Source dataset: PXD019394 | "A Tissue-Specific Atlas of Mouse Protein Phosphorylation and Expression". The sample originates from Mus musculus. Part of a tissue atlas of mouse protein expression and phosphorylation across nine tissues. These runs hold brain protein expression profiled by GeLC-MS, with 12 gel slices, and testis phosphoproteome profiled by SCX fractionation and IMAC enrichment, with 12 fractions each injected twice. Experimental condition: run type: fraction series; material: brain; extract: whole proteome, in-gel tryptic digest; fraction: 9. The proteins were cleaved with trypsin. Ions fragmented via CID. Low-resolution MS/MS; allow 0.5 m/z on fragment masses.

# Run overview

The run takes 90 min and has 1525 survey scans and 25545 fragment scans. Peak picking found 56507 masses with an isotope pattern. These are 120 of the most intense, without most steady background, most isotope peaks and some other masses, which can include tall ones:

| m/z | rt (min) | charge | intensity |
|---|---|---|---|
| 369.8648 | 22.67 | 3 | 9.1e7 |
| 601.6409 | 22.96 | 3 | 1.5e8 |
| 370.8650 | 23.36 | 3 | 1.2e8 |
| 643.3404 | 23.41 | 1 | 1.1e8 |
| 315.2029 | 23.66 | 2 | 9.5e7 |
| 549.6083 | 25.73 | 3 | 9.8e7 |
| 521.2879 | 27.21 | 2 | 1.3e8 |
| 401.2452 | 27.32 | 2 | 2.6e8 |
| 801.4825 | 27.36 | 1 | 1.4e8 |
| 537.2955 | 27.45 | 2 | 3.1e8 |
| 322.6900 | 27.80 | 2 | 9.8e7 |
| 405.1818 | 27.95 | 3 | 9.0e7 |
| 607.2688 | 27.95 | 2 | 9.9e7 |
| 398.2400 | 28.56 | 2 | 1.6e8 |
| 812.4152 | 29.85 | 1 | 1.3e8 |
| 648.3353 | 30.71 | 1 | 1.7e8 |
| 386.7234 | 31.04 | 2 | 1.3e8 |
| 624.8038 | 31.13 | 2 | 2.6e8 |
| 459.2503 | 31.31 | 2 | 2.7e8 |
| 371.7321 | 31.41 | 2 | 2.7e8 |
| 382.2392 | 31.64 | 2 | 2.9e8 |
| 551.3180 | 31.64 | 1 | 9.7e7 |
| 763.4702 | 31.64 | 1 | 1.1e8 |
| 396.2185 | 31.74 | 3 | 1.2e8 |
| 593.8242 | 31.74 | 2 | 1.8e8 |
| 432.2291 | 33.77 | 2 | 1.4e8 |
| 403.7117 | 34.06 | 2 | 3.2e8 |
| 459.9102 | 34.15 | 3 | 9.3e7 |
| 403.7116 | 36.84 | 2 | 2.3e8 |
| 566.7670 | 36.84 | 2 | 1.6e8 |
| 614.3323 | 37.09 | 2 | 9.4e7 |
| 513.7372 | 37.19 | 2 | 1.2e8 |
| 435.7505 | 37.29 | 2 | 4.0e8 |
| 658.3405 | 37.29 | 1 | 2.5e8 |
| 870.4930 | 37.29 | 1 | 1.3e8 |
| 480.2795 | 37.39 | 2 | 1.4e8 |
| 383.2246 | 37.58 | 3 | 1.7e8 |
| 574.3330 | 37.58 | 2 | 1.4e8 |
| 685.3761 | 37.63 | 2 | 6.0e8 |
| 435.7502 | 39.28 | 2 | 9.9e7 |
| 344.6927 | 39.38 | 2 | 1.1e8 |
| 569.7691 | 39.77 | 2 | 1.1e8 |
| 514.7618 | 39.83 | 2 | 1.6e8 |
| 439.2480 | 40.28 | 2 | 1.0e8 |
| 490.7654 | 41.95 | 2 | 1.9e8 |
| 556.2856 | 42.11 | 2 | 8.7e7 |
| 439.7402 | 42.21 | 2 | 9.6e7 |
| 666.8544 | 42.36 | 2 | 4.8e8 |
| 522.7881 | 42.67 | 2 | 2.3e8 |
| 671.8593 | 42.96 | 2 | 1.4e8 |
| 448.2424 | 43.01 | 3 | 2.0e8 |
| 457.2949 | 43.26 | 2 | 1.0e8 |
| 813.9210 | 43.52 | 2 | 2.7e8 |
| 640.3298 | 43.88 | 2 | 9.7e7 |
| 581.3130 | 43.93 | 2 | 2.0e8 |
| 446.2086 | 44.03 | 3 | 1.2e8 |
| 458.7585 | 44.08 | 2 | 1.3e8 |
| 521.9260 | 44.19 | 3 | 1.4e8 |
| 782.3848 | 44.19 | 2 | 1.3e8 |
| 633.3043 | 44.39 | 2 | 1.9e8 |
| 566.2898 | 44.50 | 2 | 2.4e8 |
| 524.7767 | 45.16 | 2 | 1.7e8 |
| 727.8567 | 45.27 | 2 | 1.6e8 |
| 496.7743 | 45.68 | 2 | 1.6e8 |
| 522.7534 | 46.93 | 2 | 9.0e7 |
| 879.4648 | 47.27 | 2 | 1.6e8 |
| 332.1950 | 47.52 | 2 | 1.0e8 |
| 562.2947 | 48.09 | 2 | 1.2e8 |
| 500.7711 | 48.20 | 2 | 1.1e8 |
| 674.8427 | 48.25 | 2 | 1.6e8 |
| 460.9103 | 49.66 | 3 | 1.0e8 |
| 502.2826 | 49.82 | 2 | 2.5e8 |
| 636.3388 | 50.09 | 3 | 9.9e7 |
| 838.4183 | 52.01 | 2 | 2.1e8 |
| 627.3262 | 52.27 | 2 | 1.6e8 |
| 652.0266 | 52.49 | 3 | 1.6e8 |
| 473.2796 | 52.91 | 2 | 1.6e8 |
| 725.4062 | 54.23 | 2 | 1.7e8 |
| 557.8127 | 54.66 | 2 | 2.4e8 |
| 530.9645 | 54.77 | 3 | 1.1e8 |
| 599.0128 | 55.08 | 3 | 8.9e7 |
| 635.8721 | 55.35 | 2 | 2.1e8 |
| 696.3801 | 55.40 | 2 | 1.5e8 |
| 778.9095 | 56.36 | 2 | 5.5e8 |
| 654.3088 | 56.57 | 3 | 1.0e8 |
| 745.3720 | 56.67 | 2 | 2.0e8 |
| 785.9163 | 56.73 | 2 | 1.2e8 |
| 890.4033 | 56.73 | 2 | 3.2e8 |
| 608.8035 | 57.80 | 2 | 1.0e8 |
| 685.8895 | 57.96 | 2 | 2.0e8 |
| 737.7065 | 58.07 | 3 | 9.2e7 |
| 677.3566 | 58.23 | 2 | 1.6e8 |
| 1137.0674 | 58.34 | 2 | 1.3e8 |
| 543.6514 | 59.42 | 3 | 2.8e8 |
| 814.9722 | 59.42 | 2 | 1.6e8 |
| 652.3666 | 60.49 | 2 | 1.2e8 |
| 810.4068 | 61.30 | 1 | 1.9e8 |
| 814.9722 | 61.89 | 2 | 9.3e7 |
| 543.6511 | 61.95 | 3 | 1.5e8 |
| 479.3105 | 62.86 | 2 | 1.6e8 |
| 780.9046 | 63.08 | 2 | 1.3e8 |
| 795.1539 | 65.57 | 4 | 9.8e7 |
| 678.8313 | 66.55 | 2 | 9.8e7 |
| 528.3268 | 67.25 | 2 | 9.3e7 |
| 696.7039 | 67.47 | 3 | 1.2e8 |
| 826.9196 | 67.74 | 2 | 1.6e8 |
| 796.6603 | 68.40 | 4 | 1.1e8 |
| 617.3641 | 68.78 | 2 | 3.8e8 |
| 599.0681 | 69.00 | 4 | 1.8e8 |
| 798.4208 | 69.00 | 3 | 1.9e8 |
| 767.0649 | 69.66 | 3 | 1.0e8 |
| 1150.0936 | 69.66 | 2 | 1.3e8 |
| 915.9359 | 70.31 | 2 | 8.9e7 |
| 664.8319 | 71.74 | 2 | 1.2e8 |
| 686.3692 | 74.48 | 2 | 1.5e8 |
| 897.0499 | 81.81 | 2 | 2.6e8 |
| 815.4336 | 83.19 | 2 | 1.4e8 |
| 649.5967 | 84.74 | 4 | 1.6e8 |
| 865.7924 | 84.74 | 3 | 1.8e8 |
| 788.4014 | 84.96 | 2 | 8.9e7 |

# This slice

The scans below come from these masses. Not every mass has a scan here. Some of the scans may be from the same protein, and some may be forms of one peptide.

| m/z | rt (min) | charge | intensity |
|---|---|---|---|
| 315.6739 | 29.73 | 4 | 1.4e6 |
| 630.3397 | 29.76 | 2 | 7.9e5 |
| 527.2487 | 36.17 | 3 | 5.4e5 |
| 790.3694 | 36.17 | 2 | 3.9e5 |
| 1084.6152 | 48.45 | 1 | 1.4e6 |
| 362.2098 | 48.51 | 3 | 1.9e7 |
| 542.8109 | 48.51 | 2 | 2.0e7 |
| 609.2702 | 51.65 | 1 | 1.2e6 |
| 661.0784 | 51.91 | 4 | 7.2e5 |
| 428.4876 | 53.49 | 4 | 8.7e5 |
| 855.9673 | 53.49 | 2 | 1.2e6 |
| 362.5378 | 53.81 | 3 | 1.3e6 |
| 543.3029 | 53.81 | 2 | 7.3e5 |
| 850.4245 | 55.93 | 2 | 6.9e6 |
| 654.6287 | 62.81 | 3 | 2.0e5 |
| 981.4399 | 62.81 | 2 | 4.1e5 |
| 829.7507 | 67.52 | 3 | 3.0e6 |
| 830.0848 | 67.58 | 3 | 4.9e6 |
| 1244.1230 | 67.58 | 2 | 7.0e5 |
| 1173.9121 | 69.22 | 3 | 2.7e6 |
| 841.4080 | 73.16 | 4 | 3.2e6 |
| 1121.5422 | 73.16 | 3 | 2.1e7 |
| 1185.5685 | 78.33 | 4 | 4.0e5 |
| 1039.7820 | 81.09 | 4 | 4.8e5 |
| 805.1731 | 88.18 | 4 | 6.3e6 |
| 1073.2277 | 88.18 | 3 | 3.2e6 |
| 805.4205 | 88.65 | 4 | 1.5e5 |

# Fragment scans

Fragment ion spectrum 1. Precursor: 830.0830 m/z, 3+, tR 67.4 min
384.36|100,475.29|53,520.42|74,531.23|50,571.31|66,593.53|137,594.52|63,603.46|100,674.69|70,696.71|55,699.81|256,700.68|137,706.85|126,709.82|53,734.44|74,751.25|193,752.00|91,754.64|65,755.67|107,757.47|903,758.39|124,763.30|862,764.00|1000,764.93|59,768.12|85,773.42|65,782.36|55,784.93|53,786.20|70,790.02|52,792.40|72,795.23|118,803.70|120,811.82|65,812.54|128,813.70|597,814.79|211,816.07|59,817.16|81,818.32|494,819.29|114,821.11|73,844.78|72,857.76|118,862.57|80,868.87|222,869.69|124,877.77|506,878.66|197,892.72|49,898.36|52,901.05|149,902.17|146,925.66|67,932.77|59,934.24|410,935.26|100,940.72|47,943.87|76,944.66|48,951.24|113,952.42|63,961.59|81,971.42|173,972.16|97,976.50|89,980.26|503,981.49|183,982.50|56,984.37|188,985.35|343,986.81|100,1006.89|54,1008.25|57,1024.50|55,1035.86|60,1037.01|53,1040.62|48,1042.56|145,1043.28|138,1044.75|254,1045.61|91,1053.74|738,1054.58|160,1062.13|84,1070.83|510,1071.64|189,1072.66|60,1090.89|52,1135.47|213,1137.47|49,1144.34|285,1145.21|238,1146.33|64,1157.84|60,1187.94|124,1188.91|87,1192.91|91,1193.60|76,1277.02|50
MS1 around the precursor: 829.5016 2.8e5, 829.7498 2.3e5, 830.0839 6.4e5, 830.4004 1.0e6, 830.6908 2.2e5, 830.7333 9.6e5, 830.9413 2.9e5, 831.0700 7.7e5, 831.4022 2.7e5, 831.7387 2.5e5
Assignments: 475.29 -> y5, 773.42 -> y8, 593.53 -> y12^2, 699.81 -> y14^2, 764.00 -> y15^2, 813.70 -> y16^2, 877.77 -> y17^2, 934.24 -> y18^2, 984.37 -> y19^2, 1070.83 -> y21^2, 1144.34 -> y22^2, 763.30 -> y22^3, 1187.94 -> y23^2, 520.42 -> b5, 734.44 -> b7, 862.57 -> b8, 961.59 -> b9, 571.31 -> y6-NH3
Candidate peptides: {"LSFGDTLQVQNVHGAFNALGGADR at M+1": "speculative", "LSFGDTLQVQ[+0.9840]NVHGAFNALGGADR": "speculative", "LSFGDTLQVQN[+0.9840]VHGAFNALGGADR": "speculative"}
Source protein: Endoplasmic reticulum-Golgi intermediate compartment protein 1 (Ergic1, Q9DC16)

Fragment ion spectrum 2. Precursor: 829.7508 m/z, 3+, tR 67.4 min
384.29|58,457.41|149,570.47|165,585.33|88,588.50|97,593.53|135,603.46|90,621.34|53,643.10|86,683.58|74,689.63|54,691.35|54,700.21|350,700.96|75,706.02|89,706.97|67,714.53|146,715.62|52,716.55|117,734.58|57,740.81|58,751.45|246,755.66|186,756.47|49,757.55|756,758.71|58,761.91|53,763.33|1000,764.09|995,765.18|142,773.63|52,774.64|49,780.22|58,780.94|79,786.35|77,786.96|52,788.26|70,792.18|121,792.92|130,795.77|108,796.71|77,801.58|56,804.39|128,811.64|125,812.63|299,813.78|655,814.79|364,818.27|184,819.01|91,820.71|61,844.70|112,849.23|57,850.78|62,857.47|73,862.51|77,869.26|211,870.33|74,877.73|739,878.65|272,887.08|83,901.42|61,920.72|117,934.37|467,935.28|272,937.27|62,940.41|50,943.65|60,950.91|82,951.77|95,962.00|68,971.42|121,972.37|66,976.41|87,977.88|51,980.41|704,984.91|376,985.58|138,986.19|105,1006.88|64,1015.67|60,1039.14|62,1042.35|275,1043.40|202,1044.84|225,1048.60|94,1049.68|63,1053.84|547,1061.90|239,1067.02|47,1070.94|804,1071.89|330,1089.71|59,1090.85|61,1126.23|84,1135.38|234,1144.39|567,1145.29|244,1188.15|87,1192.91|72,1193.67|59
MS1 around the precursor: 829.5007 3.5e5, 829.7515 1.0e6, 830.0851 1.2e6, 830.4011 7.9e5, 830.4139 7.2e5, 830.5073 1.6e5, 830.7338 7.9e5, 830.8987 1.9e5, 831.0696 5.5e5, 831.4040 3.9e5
Assignments: 588.50 -> y6, 1048.60 -> y11, 593.53 -> y12^2, 700.21 -> y14^2, 813.78 -> y16^2, 877.73 -> y17^2, 934.37 -> y18^2, 984.91 -> y19^2, 1042.35 -> y20^2, 1070.94 -> y21^2, 1144.39 -> y22^2, 763.33 -> y22^3, 792.18 -> y23^3, 621.34 -> b6, 862.51 -> b8, 1089.71 -> b10, 950.91 -> b18^2, 643.10 -> y13^2 or b12-H2O^2, 1049.68 -> y11+i
Candidate peptides: {"LSFGDTLQVQNVHGAFNALGGADR": "firm"}
Source protein: Endoplasmic reticulum-Golgi intermediate compartment protein 1 (Ergic1, Q9DC16)

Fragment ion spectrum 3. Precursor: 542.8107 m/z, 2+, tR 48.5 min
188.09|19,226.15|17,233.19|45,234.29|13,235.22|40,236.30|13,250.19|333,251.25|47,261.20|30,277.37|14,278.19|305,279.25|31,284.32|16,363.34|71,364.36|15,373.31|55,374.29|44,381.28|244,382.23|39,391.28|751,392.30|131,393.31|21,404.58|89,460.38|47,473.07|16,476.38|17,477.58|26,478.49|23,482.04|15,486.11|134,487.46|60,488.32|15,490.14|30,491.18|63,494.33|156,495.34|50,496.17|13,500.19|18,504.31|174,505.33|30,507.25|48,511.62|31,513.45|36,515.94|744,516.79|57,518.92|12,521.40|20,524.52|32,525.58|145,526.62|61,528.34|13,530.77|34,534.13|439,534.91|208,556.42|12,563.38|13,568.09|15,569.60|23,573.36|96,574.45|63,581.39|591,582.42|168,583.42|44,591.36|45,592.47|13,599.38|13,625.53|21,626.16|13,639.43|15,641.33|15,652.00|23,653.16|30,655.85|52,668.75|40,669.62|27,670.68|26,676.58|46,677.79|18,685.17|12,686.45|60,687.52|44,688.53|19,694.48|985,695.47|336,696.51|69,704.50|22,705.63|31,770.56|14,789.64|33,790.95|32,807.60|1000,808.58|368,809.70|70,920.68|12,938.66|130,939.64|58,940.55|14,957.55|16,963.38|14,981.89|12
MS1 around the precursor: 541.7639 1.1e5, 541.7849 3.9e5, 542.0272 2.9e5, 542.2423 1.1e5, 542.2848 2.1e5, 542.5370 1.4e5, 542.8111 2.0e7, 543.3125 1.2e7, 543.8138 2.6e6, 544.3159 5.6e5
Assignments: 381.28 -> y3, 494.33 -> y4, 581.39 -> y5, 694.48 -> y6, 807.60 -> y7, 404.58 -> y7^2, 486.11 -> y8^2, 278.19 -> b2, 391.28 -> b3, 504.31 -> b4, 591.36 -> b5, 704.50 -> b6, 938.66 -> b8, 789.64 -> y7-H2O, 261.20 -> b2-NH3, 373.31 -> b3-H2O, 573.36 -> b5-H2O, 686.45 -> b6-H2O, 250.19 -> a2, 534.13 -> precursor-H2O^2, 382.23 -> y3+i, 392.30 -> b3+i, 495.34 -> y4+i, 505.33 -> b4+i, 582.42 -> y5+i, 592.47 -> b5+i, 695.47 -> y6+i, 808.58 -> y7+i, 939.64 -> b8+i
Candidate peptides: {"NYLLSLPHK": "firm"}
Source protein: Mitogen-activated protein kinase 1 (Mapk1, P63085)

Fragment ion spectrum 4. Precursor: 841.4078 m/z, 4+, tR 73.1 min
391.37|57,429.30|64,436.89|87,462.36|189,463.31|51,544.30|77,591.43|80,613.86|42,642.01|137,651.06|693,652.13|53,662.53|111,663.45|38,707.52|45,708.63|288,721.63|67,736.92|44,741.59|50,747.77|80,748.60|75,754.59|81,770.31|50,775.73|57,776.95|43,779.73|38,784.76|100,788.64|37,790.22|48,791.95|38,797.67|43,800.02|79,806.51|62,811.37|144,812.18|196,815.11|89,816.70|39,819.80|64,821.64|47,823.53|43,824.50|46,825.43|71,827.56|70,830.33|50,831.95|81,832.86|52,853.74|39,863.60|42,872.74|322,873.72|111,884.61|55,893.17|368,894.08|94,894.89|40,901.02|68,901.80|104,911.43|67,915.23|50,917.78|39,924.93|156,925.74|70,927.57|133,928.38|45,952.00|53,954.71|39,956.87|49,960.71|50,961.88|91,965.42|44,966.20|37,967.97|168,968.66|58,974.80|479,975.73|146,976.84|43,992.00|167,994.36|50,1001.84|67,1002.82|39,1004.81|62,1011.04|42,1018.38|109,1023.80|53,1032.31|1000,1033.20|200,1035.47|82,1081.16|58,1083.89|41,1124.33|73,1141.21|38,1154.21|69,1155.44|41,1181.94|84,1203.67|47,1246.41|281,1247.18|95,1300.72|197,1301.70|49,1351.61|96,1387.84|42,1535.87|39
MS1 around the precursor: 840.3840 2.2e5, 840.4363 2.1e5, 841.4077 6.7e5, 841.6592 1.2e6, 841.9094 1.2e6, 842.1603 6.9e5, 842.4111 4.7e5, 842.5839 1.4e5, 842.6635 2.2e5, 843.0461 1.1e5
Assignments: 391.37 -> y3, 462.36 -> y4, 591.43 -> y5, 662.53 -> y6, 775.73 -> y7, 872.74 -> y8, 436.89 -> y8^2, 1203.67 -> y11, 1300.72 -> y12, 651.06 -> y12^2, 708.63 -> y13^2, 790.22 -> y14^2, 811.37 -> b14^2, 893.17 -> b15^2, 974.80 -> b16^2, 1032.31 -> b17^2, 1124.33 -> b19^2, 1181.94 -> b20^2, 1351.61 -> b23^2, 1246.41 -> b21^2 or y21-H2O^2, 463.31 -> y4+i, 663.45 -> y6+i, 873.72 -> y8+i, 1301.70 -> y12+i
Candidate peptides: {"IEVEQALAHPYLEQYYDPSDEPIAEAPFK": "firm"}
Source protein: Mitogen-activated protein kinase 1 (Mapk1, P63085)

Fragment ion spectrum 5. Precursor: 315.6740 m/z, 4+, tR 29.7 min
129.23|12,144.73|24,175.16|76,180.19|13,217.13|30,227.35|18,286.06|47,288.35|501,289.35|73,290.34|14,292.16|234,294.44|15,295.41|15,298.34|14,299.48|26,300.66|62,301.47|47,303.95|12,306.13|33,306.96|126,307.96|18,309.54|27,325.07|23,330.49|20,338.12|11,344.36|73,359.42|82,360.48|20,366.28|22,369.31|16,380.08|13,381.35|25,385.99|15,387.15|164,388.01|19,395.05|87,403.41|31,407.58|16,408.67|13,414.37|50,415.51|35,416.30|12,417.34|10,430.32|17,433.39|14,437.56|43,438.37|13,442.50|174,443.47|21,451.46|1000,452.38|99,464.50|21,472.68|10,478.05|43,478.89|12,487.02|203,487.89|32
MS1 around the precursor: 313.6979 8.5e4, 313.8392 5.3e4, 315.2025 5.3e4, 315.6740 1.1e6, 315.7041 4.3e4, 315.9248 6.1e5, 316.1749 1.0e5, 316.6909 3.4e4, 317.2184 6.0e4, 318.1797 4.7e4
Assignments: 175.16 -> y1, 288.35 -> y2, 306.96 -> y8^3, 451.46 -> b9^2, 487.02 -> b10^2, 442.50 -> b9-H2O^2, 359.42 -> y3 or y6^2
Candidate peptides: {"VEGGSLDRSALR": "firm"}
Source protein: Parathyroid cell calcium-sensing receptor (Vmn2r22, E9Q7S8)

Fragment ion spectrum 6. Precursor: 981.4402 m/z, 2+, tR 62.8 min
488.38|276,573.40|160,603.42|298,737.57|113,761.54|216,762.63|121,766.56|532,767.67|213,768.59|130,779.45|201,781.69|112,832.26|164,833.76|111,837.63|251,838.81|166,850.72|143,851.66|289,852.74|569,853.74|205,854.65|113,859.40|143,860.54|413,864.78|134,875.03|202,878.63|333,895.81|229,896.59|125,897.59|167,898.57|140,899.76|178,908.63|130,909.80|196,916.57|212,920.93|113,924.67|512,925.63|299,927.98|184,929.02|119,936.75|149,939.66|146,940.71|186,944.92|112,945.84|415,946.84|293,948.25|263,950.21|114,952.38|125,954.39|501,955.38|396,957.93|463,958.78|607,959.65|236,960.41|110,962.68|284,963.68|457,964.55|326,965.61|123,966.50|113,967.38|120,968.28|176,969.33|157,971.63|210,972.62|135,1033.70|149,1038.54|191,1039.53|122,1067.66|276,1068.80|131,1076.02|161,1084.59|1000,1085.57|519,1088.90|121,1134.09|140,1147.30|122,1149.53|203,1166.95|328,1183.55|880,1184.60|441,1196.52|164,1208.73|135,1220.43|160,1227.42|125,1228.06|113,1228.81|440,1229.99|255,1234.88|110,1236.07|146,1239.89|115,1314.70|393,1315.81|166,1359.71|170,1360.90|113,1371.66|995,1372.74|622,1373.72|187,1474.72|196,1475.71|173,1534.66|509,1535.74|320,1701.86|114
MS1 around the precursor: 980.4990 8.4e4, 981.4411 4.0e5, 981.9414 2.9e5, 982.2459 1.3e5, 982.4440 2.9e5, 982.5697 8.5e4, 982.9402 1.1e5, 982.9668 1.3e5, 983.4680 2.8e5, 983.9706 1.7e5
Assignments: 488.38 -> y4, 603.42 -> y5, 766.56 -> y6, 837.63 -> y7, 924.67 -> y8, 1084.59 -> y9, 1183.55 -> y10, 1314.70 -> y11, 1371.66 -> y12, 1534.66 -> y13, 832.26 -> y15^2, 779.45 -> b8, 878.63 -> b9, 1038.54 -> b10, 1196.52 -> b12, 1359.71 -> b13, 1474.72 -> b14, 1701.86 -> b16, 573.40 -> b6-H2O, 761.54 -> b8-H2O, 860.54 -> b9-H2O, 762.63 -> b8-H2O+i, 767.67 -> y6+i, 838.81 -> y7+i, 925.63 -> y8+i, 1039.53 -> b10+i, 1085.57 -> y9+i, 1184.60 -> y10+i, 1315.81 -> y11+i, 1360.90 -> b13+i, 1372.74 -> y12+i, 1475.71 -> b14+i, 1535.74 -> y13+i
Candidate peptides: {"IGEGAYGMVC[+57.0215]SAYDNLNK": "firm"}
Source protein: Mitogen-activated protein kinase 1 (Mapk1, P63085)

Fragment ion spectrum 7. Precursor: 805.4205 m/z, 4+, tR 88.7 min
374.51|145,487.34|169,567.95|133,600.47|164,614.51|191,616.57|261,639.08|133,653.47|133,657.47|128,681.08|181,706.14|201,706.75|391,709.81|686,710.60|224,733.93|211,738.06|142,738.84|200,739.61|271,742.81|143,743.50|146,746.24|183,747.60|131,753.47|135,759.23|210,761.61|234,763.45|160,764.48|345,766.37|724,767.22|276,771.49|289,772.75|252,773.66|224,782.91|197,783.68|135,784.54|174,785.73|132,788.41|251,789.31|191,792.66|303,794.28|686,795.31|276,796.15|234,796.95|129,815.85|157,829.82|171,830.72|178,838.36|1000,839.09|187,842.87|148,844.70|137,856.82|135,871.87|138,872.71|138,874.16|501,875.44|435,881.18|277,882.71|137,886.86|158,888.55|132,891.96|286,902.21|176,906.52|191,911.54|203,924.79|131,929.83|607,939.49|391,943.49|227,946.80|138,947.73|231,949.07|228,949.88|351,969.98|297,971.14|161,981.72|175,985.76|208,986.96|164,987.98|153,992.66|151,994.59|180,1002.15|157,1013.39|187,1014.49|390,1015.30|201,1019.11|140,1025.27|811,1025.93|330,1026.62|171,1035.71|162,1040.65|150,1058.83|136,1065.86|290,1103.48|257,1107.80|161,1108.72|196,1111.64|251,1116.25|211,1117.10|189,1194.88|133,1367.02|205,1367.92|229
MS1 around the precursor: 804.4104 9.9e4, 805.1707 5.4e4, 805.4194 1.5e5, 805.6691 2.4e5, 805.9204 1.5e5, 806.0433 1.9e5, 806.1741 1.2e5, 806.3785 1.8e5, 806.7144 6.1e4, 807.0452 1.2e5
Assignments: 487.34 -> y4, 600.47 -> y5, 815.85 -> y14^2, 844.70 -> y15^2, 653.47 -> b11^2, 709.81 -> b12^2, 766.37 -> b13^2, 838.36 -> b15^2, 706.75 -> b19^3, 1367.02 -> b24^2, 1025.27 -> b27^3, 874.16 -> b23^3 or y7
Candidate peptides: {"HYLDQLN[+0.9840]HILGILGSPSQEDLNC[+57.0215]IINLK": "tentative", "HYLDQ[+0.9840]LNHILGILGSPSQEDLNC[+57.0215]IINLK": "speculative", "HYLDQLNHILGILGSPSQEDLN[+0.9840]C[+57.0215]IINLK": "speculative"}
Source protein: Mitogen-activated protein kinase 1 (Mapk1, P63085)

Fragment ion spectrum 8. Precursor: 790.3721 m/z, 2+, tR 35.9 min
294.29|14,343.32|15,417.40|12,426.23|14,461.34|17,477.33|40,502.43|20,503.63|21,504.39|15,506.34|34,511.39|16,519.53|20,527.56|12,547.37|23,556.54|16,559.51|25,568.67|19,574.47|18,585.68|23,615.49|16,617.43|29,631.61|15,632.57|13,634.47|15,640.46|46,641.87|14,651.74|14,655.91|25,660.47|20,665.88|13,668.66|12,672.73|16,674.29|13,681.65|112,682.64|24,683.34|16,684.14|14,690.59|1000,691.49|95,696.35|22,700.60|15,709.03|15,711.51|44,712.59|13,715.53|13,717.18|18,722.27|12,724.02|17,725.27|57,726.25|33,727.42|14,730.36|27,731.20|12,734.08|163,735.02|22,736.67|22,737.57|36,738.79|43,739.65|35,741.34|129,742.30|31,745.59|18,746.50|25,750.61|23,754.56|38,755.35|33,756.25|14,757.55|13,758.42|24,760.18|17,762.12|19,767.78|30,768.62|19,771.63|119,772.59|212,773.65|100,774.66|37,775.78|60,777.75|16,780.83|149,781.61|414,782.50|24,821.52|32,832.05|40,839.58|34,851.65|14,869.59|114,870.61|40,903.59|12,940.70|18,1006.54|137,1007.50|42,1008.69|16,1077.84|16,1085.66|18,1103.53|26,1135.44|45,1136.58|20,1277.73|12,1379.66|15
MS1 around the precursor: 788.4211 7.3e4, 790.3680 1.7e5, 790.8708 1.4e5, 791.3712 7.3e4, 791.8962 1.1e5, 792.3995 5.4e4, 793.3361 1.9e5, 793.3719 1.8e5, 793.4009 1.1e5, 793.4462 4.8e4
Assignments: 477.33 -> y3, 640.46 -> y4, 741.34 -> y5, 869.59 -> y6, 1006.54 -> y7, 1135.44 -> y8, 690.59 -> y10^2, 734.08 -> y11^2, 711.51 -> b6, 839.58 -> b7, 1103.53 -> b9, 681.65 -> y10-H2O^2, 821.52 -> b7-H2O, 781.61 -> precursor-H2O^2, 712.59 -> b6+i, 742.30 -> y5+i, 870.61 -> y6+i, 1007.50 -> y7+i, 1136.58 -> y8+i
Candidate peptides: {"ISPFEHQTYC[+71.0371]QR": "good"}
Source protein: Mitogen-activated protein kinase 1 (Mapk1, P63085) (or a close relative)

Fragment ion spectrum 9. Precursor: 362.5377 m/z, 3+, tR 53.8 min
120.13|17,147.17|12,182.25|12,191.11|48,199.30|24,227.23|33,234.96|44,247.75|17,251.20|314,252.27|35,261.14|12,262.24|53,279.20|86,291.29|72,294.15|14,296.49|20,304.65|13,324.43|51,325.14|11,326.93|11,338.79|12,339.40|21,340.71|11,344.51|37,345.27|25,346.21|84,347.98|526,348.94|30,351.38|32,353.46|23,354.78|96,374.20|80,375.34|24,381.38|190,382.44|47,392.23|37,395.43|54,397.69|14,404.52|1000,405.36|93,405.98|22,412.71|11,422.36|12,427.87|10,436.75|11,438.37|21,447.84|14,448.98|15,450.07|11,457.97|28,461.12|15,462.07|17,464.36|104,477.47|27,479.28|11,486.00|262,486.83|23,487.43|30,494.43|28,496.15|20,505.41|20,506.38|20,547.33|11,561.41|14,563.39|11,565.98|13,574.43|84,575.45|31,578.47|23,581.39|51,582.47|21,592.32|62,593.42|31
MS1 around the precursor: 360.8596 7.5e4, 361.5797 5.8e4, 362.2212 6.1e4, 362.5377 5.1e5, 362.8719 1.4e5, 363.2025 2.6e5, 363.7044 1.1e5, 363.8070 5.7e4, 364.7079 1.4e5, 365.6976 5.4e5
Relative to scan 3, the neutral mass is about 0.98 Da heavier. The peaks in common include scan 3's y3, y4, y5, y7^2 and y8^2.
Assignments: 381.38 -> y3, 494.43 -> y4, 581.39 -> y5, 291.29 -> y5^2, 347.98 -> y6^2, 404.52 -> y7^2, 486.00 -> y8^2, 279.20 -> b2, 392.23 -> b3, 505.41 -> b4, 592.32 -> b5, 374.20 -> b3-H2O, 574.43 -> b5-H2O, 251.20 -> a2, 375.34 -> b3-H2O+i, 382.44 -> y3+i, 575.45 -> b5-H2O+i, 582.47 -> y5+i, 593.42 -> b5+i
Candidate peptides: {"N[+0.9840]YLLSLPHK": "firm"}
Source protein: Mitogen-activated protein kinase 1 (Mapk1, P63085)

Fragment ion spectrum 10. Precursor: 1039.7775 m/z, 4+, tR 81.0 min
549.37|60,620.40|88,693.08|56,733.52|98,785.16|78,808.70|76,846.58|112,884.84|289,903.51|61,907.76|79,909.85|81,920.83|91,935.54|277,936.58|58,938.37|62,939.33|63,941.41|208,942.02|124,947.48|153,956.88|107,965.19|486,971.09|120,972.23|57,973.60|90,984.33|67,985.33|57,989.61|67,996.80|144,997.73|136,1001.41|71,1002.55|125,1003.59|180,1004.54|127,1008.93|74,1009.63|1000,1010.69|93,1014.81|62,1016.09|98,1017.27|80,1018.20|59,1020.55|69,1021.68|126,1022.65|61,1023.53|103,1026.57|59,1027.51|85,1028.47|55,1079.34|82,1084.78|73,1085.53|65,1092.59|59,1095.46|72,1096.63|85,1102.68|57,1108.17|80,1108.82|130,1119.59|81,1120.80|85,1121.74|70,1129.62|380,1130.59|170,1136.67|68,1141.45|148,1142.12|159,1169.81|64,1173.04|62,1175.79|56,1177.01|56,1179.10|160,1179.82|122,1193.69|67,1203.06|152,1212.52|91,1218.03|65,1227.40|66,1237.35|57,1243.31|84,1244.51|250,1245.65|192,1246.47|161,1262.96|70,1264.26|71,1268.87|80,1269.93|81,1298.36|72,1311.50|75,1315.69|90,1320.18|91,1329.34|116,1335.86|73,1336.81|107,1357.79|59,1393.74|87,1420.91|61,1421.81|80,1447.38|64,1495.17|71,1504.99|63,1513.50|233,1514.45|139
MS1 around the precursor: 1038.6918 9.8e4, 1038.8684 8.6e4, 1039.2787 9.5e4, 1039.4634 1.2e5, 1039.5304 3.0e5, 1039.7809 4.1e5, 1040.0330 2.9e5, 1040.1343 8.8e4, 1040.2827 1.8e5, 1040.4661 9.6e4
Assignments: 549.37 -> y5, 620.40 -> y6, 733.52 -> y7, 903.51 -> y9, 1129.62 -> y11, 1244.51 -> y12, 1315.69 -> y13, 1016.09 -> b18^2, 1212.52 -> b22^2, 1268.87 -> b23^2, 947.48 -> b26^3, 971.09 -> b27^3, 1513.50 -> b28^2, 1009.63 -> b28^3, 1179.10 -> b33^3, 1027.51 -> b9-H2O or y20^2, 1141.45 -> y23^2 or b32^3, 1130.59 -> y11+i, 1245.65 -> y12+i
Candidate peptides: {"ATHDLHLWALTLTYHVASAHLAIDSTADPEAVLAEASSR at M+2": "firm"}
Source protein: Probable proton-coupled zinc antiporter SLC30A3 (Slc30a3, P97441)

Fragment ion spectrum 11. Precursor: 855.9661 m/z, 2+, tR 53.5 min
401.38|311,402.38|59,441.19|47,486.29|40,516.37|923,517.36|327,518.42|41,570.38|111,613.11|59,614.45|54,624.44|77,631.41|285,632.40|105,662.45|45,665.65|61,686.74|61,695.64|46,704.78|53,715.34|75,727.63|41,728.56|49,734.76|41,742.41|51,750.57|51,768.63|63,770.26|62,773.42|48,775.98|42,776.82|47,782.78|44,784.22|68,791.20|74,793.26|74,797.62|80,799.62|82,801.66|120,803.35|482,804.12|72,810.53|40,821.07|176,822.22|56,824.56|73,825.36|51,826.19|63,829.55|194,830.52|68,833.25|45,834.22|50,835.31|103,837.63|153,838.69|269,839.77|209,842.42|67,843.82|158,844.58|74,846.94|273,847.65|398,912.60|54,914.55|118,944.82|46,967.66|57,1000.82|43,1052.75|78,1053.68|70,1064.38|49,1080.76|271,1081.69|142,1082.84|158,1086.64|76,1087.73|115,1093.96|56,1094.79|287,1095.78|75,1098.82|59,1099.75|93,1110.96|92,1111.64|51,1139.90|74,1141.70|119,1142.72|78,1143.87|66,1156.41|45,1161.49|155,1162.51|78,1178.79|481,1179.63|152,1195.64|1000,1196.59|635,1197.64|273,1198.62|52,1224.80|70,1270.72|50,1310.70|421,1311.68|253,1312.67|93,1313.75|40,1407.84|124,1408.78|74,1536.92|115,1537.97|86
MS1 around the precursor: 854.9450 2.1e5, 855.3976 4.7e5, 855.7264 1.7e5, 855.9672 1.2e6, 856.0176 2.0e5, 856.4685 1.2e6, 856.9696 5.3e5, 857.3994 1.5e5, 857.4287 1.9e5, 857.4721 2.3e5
Assignments: 401.38 -> y3, 516.37 -> y4, 631.41 -> y5, 801.66 -> y7, 914.55 -> y8, 1141.70 -> y10, 1270.72 -> y11, 1407.84 -> y12, 441.19 -> b3, 570.38 -> b4, 967.66 -> b8, 1080.76 -> b9, 1195.64 -> b10, 1310.70 -> b11, 1536.92 -> b13, 614.45 -> y5-NH3, 846.94 -> precursor-H2O^2, 402.38 -> y3+i, 517.36 -> y4+i, 632.40 -> y5+i, 1081.69 -> b9+i, 1142.72 -> y10+i, 1196.59 -> b10+i, 1311.68 -> b11+i, 1408.78 -> y12+i, 1537.97 -> b13+i
Candidate peptides: {"FRHENIIGIN[+0.9840]DIIR": "firm"}
Source protein: Mitogen-activated protein kinase 1 (Mapk1, P63085)

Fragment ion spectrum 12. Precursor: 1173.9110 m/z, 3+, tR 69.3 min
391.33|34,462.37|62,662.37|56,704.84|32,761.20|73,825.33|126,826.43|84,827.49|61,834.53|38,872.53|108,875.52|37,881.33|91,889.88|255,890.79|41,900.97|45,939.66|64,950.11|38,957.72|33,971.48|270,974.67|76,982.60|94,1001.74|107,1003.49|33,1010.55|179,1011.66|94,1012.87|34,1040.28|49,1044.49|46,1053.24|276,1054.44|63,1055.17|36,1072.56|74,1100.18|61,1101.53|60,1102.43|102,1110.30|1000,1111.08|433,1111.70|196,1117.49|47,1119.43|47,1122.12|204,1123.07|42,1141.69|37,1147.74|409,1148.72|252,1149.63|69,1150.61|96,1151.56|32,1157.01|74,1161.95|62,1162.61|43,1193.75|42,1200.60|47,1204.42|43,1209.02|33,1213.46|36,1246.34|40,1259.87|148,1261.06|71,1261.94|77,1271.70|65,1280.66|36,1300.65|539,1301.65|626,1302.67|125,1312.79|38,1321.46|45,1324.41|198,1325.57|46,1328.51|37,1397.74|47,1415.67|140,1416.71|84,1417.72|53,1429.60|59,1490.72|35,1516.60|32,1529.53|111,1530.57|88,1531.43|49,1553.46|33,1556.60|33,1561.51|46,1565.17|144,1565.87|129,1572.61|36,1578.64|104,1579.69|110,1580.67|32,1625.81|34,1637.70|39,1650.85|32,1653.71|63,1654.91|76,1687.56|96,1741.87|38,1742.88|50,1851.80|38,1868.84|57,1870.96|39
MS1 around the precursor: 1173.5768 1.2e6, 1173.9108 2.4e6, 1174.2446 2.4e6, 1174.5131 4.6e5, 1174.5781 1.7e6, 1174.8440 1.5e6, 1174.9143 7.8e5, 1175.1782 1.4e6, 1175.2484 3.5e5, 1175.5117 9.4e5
Compared with scan 4, the neutral mass is about 157.11 Da heavier. The peaks in common include scan 4's y3, y4, y6, y8 and y12. Shifted by that mass, divided by the ion's charge: scan 4's b14^2 to 889.88 (b15^2 here), b15^2 to 971.48 (b16^2 here), b16^2 to 1053.24 (b17^2 here).
Assignments: 391.33 -> y3, 462.37 -> y4, 662.37 -> y6, 872.53 -> y8, 1300.65 -> y12, 1415.67 -> y13, 1578.64 -> y14, 1741.87 -> y15, 1870.96 -> y16, 1625.81 -> y28^2, 1122.12 -> y29^3, 939.66 -> b8, 1010.55 -> b9, 1147.74 -> b10, 825.33 -> b14^2, 889.88 -> b15^2, 971.48 -> b16^2, 1053.24 -> b17^2, 1110.30 -> b18^2, 1259.87 -> b21^2, 1324.41 -> b22^2, 1429.60 -> b24^2, 1529.53 -> b26^2, 1565.17 -> b27^2, 1687.56 -> b29^2, 1397.74 -> y13-H2O, 982.60 -> a9, 1011.66 -> b9+i, 1148.72 -> b10+i, 1416.71 -> y13+i, 1579.69 -> y14+i, 1742.88 -> y15+i
Candidate peptides: {"RIEVEQALAHPYLEQ[+0.9840]YYDPSDEPIAEAPFK": "good", "RIEVEQ[+0.9840]ALAHPYLEQYYDPSDEPIAEAPFK": "speculative"}
Source protein: Mitogen-activated protein kinase 1 (Mapk1, P63085)

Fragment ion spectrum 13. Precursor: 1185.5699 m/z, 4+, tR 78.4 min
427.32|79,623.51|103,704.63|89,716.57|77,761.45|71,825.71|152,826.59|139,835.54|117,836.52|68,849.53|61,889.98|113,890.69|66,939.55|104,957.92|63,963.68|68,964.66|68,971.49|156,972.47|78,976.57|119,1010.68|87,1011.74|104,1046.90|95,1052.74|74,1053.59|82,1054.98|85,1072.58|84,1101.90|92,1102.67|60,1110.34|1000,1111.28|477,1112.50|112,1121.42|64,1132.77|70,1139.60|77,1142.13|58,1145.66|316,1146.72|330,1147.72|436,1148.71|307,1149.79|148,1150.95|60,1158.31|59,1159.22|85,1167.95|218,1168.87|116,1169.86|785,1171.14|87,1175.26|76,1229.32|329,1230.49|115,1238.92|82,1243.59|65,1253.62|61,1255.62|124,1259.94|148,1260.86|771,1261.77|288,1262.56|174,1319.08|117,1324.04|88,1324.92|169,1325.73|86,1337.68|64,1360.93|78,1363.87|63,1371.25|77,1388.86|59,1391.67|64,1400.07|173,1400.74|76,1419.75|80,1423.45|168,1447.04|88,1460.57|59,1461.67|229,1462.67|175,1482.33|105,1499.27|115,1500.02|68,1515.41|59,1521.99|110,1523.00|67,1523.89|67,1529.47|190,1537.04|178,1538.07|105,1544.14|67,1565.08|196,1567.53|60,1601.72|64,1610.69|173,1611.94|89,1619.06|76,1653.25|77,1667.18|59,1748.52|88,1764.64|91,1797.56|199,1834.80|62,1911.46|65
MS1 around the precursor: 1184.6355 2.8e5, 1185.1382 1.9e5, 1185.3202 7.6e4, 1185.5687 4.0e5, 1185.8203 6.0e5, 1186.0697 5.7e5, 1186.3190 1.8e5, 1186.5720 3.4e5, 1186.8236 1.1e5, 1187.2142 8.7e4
Compared with scan 12, this peptide measures about 1219.54 Da heavier. Recurring here: scan 12's b8, b9, b10, b14^2, b15^2, b18^2 and b27^2. Shifted by that mass: scan 12's y3 to 1610.69 (y13 here).
Assignments: 976.57 -> y8, 1610.69 -> y13, 1260.86 -> y22^2, 1400.07 -> y24^2, 1748.52 -> y29^2, 939.55 -> b8, 1010.68 -> b9, 1147.72 -> b10, 704.63 -> b12^2, 825.71 -> b14^2, 889.98 -> b15^2, 1110.34 -> b18^2, 1159.22 -> b19^2, 1324.92 -> b22^2, 1565.08 -> b27^2, 1255.62 -> b32^3, 1423.45 -> b36^3, 1148.71 -> b10+i
Candidate peptides: {"RIEVEQALAHPYLEQ[+0.9840]YYDPSDEPIAEAPFKFDM[+15.9949]ELDDLPK": "tentative", "RIEVEQALAHPYLEQYYDPSDEPIAEAPFKFDM[+15.9949]ELDDLPK at M+1": "speculative", "RIEVEQ[+0.9840]ALAHPYLEQYYDPSDEPIAEAPFKFDM[+15.9949]ELDDLPK": "speculative"}
Source protein: Mitogen-activated protein kinase 1 (Mapk1, P63085)

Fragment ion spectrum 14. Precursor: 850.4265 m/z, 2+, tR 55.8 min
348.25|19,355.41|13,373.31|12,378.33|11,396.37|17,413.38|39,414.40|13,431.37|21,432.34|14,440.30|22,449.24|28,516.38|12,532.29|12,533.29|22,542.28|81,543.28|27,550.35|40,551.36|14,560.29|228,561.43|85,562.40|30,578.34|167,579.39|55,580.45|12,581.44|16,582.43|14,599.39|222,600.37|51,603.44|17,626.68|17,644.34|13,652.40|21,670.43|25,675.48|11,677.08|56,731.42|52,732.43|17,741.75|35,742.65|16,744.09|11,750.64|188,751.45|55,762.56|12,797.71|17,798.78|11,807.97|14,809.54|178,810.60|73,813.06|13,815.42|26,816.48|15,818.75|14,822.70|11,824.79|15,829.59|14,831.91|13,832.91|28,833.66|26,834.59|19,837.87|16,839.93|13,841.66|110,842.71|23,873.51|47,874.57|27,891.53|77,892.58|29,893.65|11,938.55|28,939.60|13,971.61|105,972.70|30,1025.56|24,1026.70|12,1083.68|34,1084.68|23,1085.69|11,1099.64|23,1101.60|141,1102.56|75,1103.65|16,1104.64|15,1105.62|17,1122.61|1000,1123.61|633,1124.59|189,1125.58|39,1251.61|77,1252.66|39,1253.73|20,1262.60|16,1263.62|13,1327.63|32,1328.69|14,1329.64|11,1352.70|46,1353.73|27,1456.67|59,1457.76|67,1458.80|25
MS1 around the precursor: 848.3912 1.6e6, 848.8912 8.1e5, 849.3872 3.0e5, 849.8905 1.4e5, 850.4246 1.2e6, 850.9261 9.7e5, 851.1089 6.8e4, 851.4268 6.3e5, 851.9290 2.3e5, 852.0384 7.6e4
Assignments: 599.39 -> y5, 809.54 -> y7, 938.55 -> y8, 1025.56 -> y9, 1122.61 -> y10, 1251.61 -> y11, 1352.70 -> y12, 750.64 -> y13^2, 449.24 -> b4, 578.34 -> b5, 891.53 -> b8, 1101.60 -> b10, 1327.63 -> b12, 1456.67 -> b13, 431.37 -> b4-H2O, 560.29 -> b5-H2O, 873.51 -> b8-H2O, 1083.68 -> b10-H2O, 550.35 -> a5, 841.66 -> precursor-H2O^2, 561.43 -> b5-H2O+i, 579.39 -> b5+i, 600.37 -> y5+i, 810.60 -> y7+i, 874.57 -> b8-H2O+i, 892.58 -> b8+i, 939.60 -> y8+i, 1026.70 -> y9+i, 1084.68 -> b10-H2O+i, 1102.56 -> b10+i, 1123.61 -> y10+i, 1252.66 -> y11+i, 1328.69 -> b12+i, 1353.73 -> y12+i, 1457.76 -> b13+i
Candidate peptides: {"SLFTEPSEPLPEEPK": "firm"}
Source protein: Probable proton-coupled zinc antiporter SLC30A3 (Slc30a3, P97441)

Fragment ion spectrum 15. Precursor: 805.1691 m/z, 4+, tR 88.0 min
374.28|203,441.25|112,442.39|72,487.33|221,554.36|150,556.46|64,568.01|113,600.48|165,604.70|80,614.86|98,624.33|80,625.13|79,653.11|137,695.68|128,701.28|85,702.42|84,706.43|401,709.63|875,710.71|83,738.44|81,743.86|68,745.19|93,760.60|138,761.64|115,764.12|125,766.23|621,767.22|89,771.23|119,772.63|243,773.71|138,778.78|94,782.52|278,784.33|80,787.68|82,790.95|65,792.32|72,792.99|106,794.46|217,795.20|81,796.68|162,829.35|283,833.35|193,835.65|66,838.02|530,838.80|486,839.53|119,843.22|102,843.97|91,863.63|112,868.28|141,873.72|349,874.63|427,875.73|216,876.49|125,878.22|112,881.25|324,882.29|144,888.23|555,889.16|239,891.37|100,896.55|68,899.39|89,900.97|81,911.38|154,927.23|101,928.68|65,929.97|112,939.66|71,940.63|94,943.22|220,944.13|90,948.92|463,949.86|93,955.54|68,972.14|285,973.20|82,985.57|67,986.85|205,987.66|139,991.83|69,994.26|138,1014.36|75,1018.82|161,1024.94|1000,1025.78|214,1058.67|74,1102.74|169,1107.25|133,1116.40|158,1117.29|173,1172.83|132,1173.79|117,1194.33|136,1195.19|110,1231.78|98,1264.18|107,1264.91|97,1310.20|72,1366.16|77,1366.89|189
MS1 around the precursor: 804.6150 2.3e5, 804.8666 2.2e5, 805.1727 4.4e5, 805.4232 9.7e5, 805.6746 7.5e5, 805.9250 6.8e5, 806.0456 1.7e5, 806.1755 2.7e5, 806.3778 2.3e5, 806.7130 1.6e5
Assignments: 374.28 -> y3, 487.33 -> y4, 600.48 -> y5, 760.60 -> y6, 874.63 -> y7, 1102.74 -> y9, 1231.78 -> y10, 900.97 -> y16^2, 568.01 -> b9^2, 624.33 -> b10^2, 653.11 -> b11^2, 709.63 -> b12^2, 766.23 -> b13^2, 794.46 -> b14^2, 838.02 -> b15^2, 994.26 -> b18^2, 1058.67 -> b19^2, 706.43 -> b19^3, 1172.83 -> b21^2, 873.72 -> b23^3, 1366.16 -> b24^2, 1024.94 -> b27^3, 835.65 -> y15-H2O^2, 875.73 -> y7+i
Candidate peptides: {"HYLDQLNHILGILGSPSQEDLNC[+57.0215]IINLK": "firm"}
Source protein: Mitogen-activated protein kinase 1 (Mapk1, P63085)

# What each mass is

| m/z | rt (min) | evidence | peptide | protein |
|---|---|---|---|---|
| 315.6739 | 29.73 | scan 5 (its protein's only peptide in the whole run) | VEGGSLDRSALR | Vmn2r22 (rests on one peptide) |
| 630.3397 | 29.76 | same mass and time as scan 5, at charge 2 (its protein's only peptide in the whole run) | VEGGSLDRSALR | Vmn2r22 (rests on one peptide) |
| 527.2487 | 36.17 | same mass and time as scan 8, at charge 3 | ISPFEHQTYC[+71.0371]QR | Mapk1 (or a close relative) |
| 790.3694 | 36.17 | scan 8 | ISPFEHQTYC[+71.0371]QR | Mapk1 (or a close relative) |
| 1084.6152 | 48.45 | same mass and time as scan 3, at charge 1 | NYLLSLPHK | Mapk1 |
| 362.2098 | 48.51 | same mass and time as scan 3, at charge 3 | NYLLSLPHK | Mapk1 |
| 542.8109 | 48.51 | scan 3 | NYLLSLPHK | Mapk1 |
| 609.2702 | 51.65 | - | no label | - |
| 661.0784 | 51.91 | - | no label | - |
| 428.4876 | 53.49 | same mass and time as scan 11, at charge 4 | FRHENIIGIN[+0.9840]DIIR | Mapk1 |
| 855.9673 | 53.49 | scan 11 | FRHENIIGIN[+0.9840]DIIR | Mapk1 |
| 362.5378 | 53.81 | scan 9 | N[+0.9840]YLLSLPHK | Mapk1 |
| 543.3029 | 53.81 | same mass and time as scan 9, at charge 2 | N[+0.9840]YLLSLPHK | Mapk1 |
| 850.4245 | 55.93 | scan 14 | SLFTEPSEPLPEEPK | Slc30a3 |
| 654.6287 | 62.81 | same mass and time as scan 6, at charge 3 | IGEGAYGMVC[+57.0215]SAYDNLNK | Mapk1 |
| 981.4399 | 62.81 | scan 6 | IGEGAYGMVC[+57.0215]SAYDNLNK | Mapk1 |
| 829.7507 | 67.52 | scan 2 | LSFGDTLQVQNVHGAFNALGGADR | Ergic1 |
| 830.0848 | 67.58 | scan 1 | LSFGDTLQVQNVHGAFNALGGADR at M+1 (modification uncertain) | Ergic1 |
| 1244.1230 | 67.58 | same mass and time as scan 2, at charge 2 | LSFGDTLQVQNVHGAFNALGGADR | Ergic1 |
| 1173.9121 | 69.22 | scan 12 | RIEVEQALAHPYLEQ[+0.9840]YYDPSDEPIAEAPFK (site uncertain) | Mapk1 |
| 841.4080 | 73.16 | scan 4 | IEVEQALAHPYLEQYYDPSDEPIAEAPFK | Mapk1 |
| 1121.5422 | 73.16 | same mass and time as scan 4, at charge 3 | IEVEQALAHPYLEQYYDPSDEPIAEAPFK | Mapk1 |
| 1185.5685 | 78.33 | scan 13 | RIEVEQALAHPYLEQ[+0.9840]YYDPSDEPIAEAPFKFDM[+15.9949]ELDDLPK (uncertain) | Mapk1 |
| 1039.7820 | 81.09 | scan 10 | ATHDLHLWALTLTYHVASAHLAIDSTADPEAVLAEASSR at M+2 | Slc30a3 |
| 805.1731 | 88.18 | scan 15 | HYLDQLNHILGILGSPSQEDLNC[+57.0215]IINLK | Mapk1 |
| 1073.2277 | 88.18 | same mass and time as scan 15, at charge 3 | HYLDQLNHILGILGSPSQEDLNC[+57.0215]IINLK | Mapk1 |
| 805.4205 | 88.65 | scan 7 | HYLDQLN[+0.9840]HILGILGSPSQEDLNC[+57.0215]IINLK (site uncertain) | Mapk1 |

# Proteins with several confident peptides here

- Scans 3, 4, 6, 7, 8, 9, 11, 12, 13 and 15: 8 peptides of Mitogen-activated protein kinase 1 (Mapk1, P63085). These scans cover residues 29-46, 54-65, 76-89, 230-257, 260-268 and 299-338 of its 358 residues. 1 of the peptides could also come from a close relative.
- Scans 10 and 14: 2 peptides of Probable proton-coupled zinc antiporter SLC30A3 (Slc30a3, P97441). These scans cover residues 32-46 and 317-355 of its 388 residues.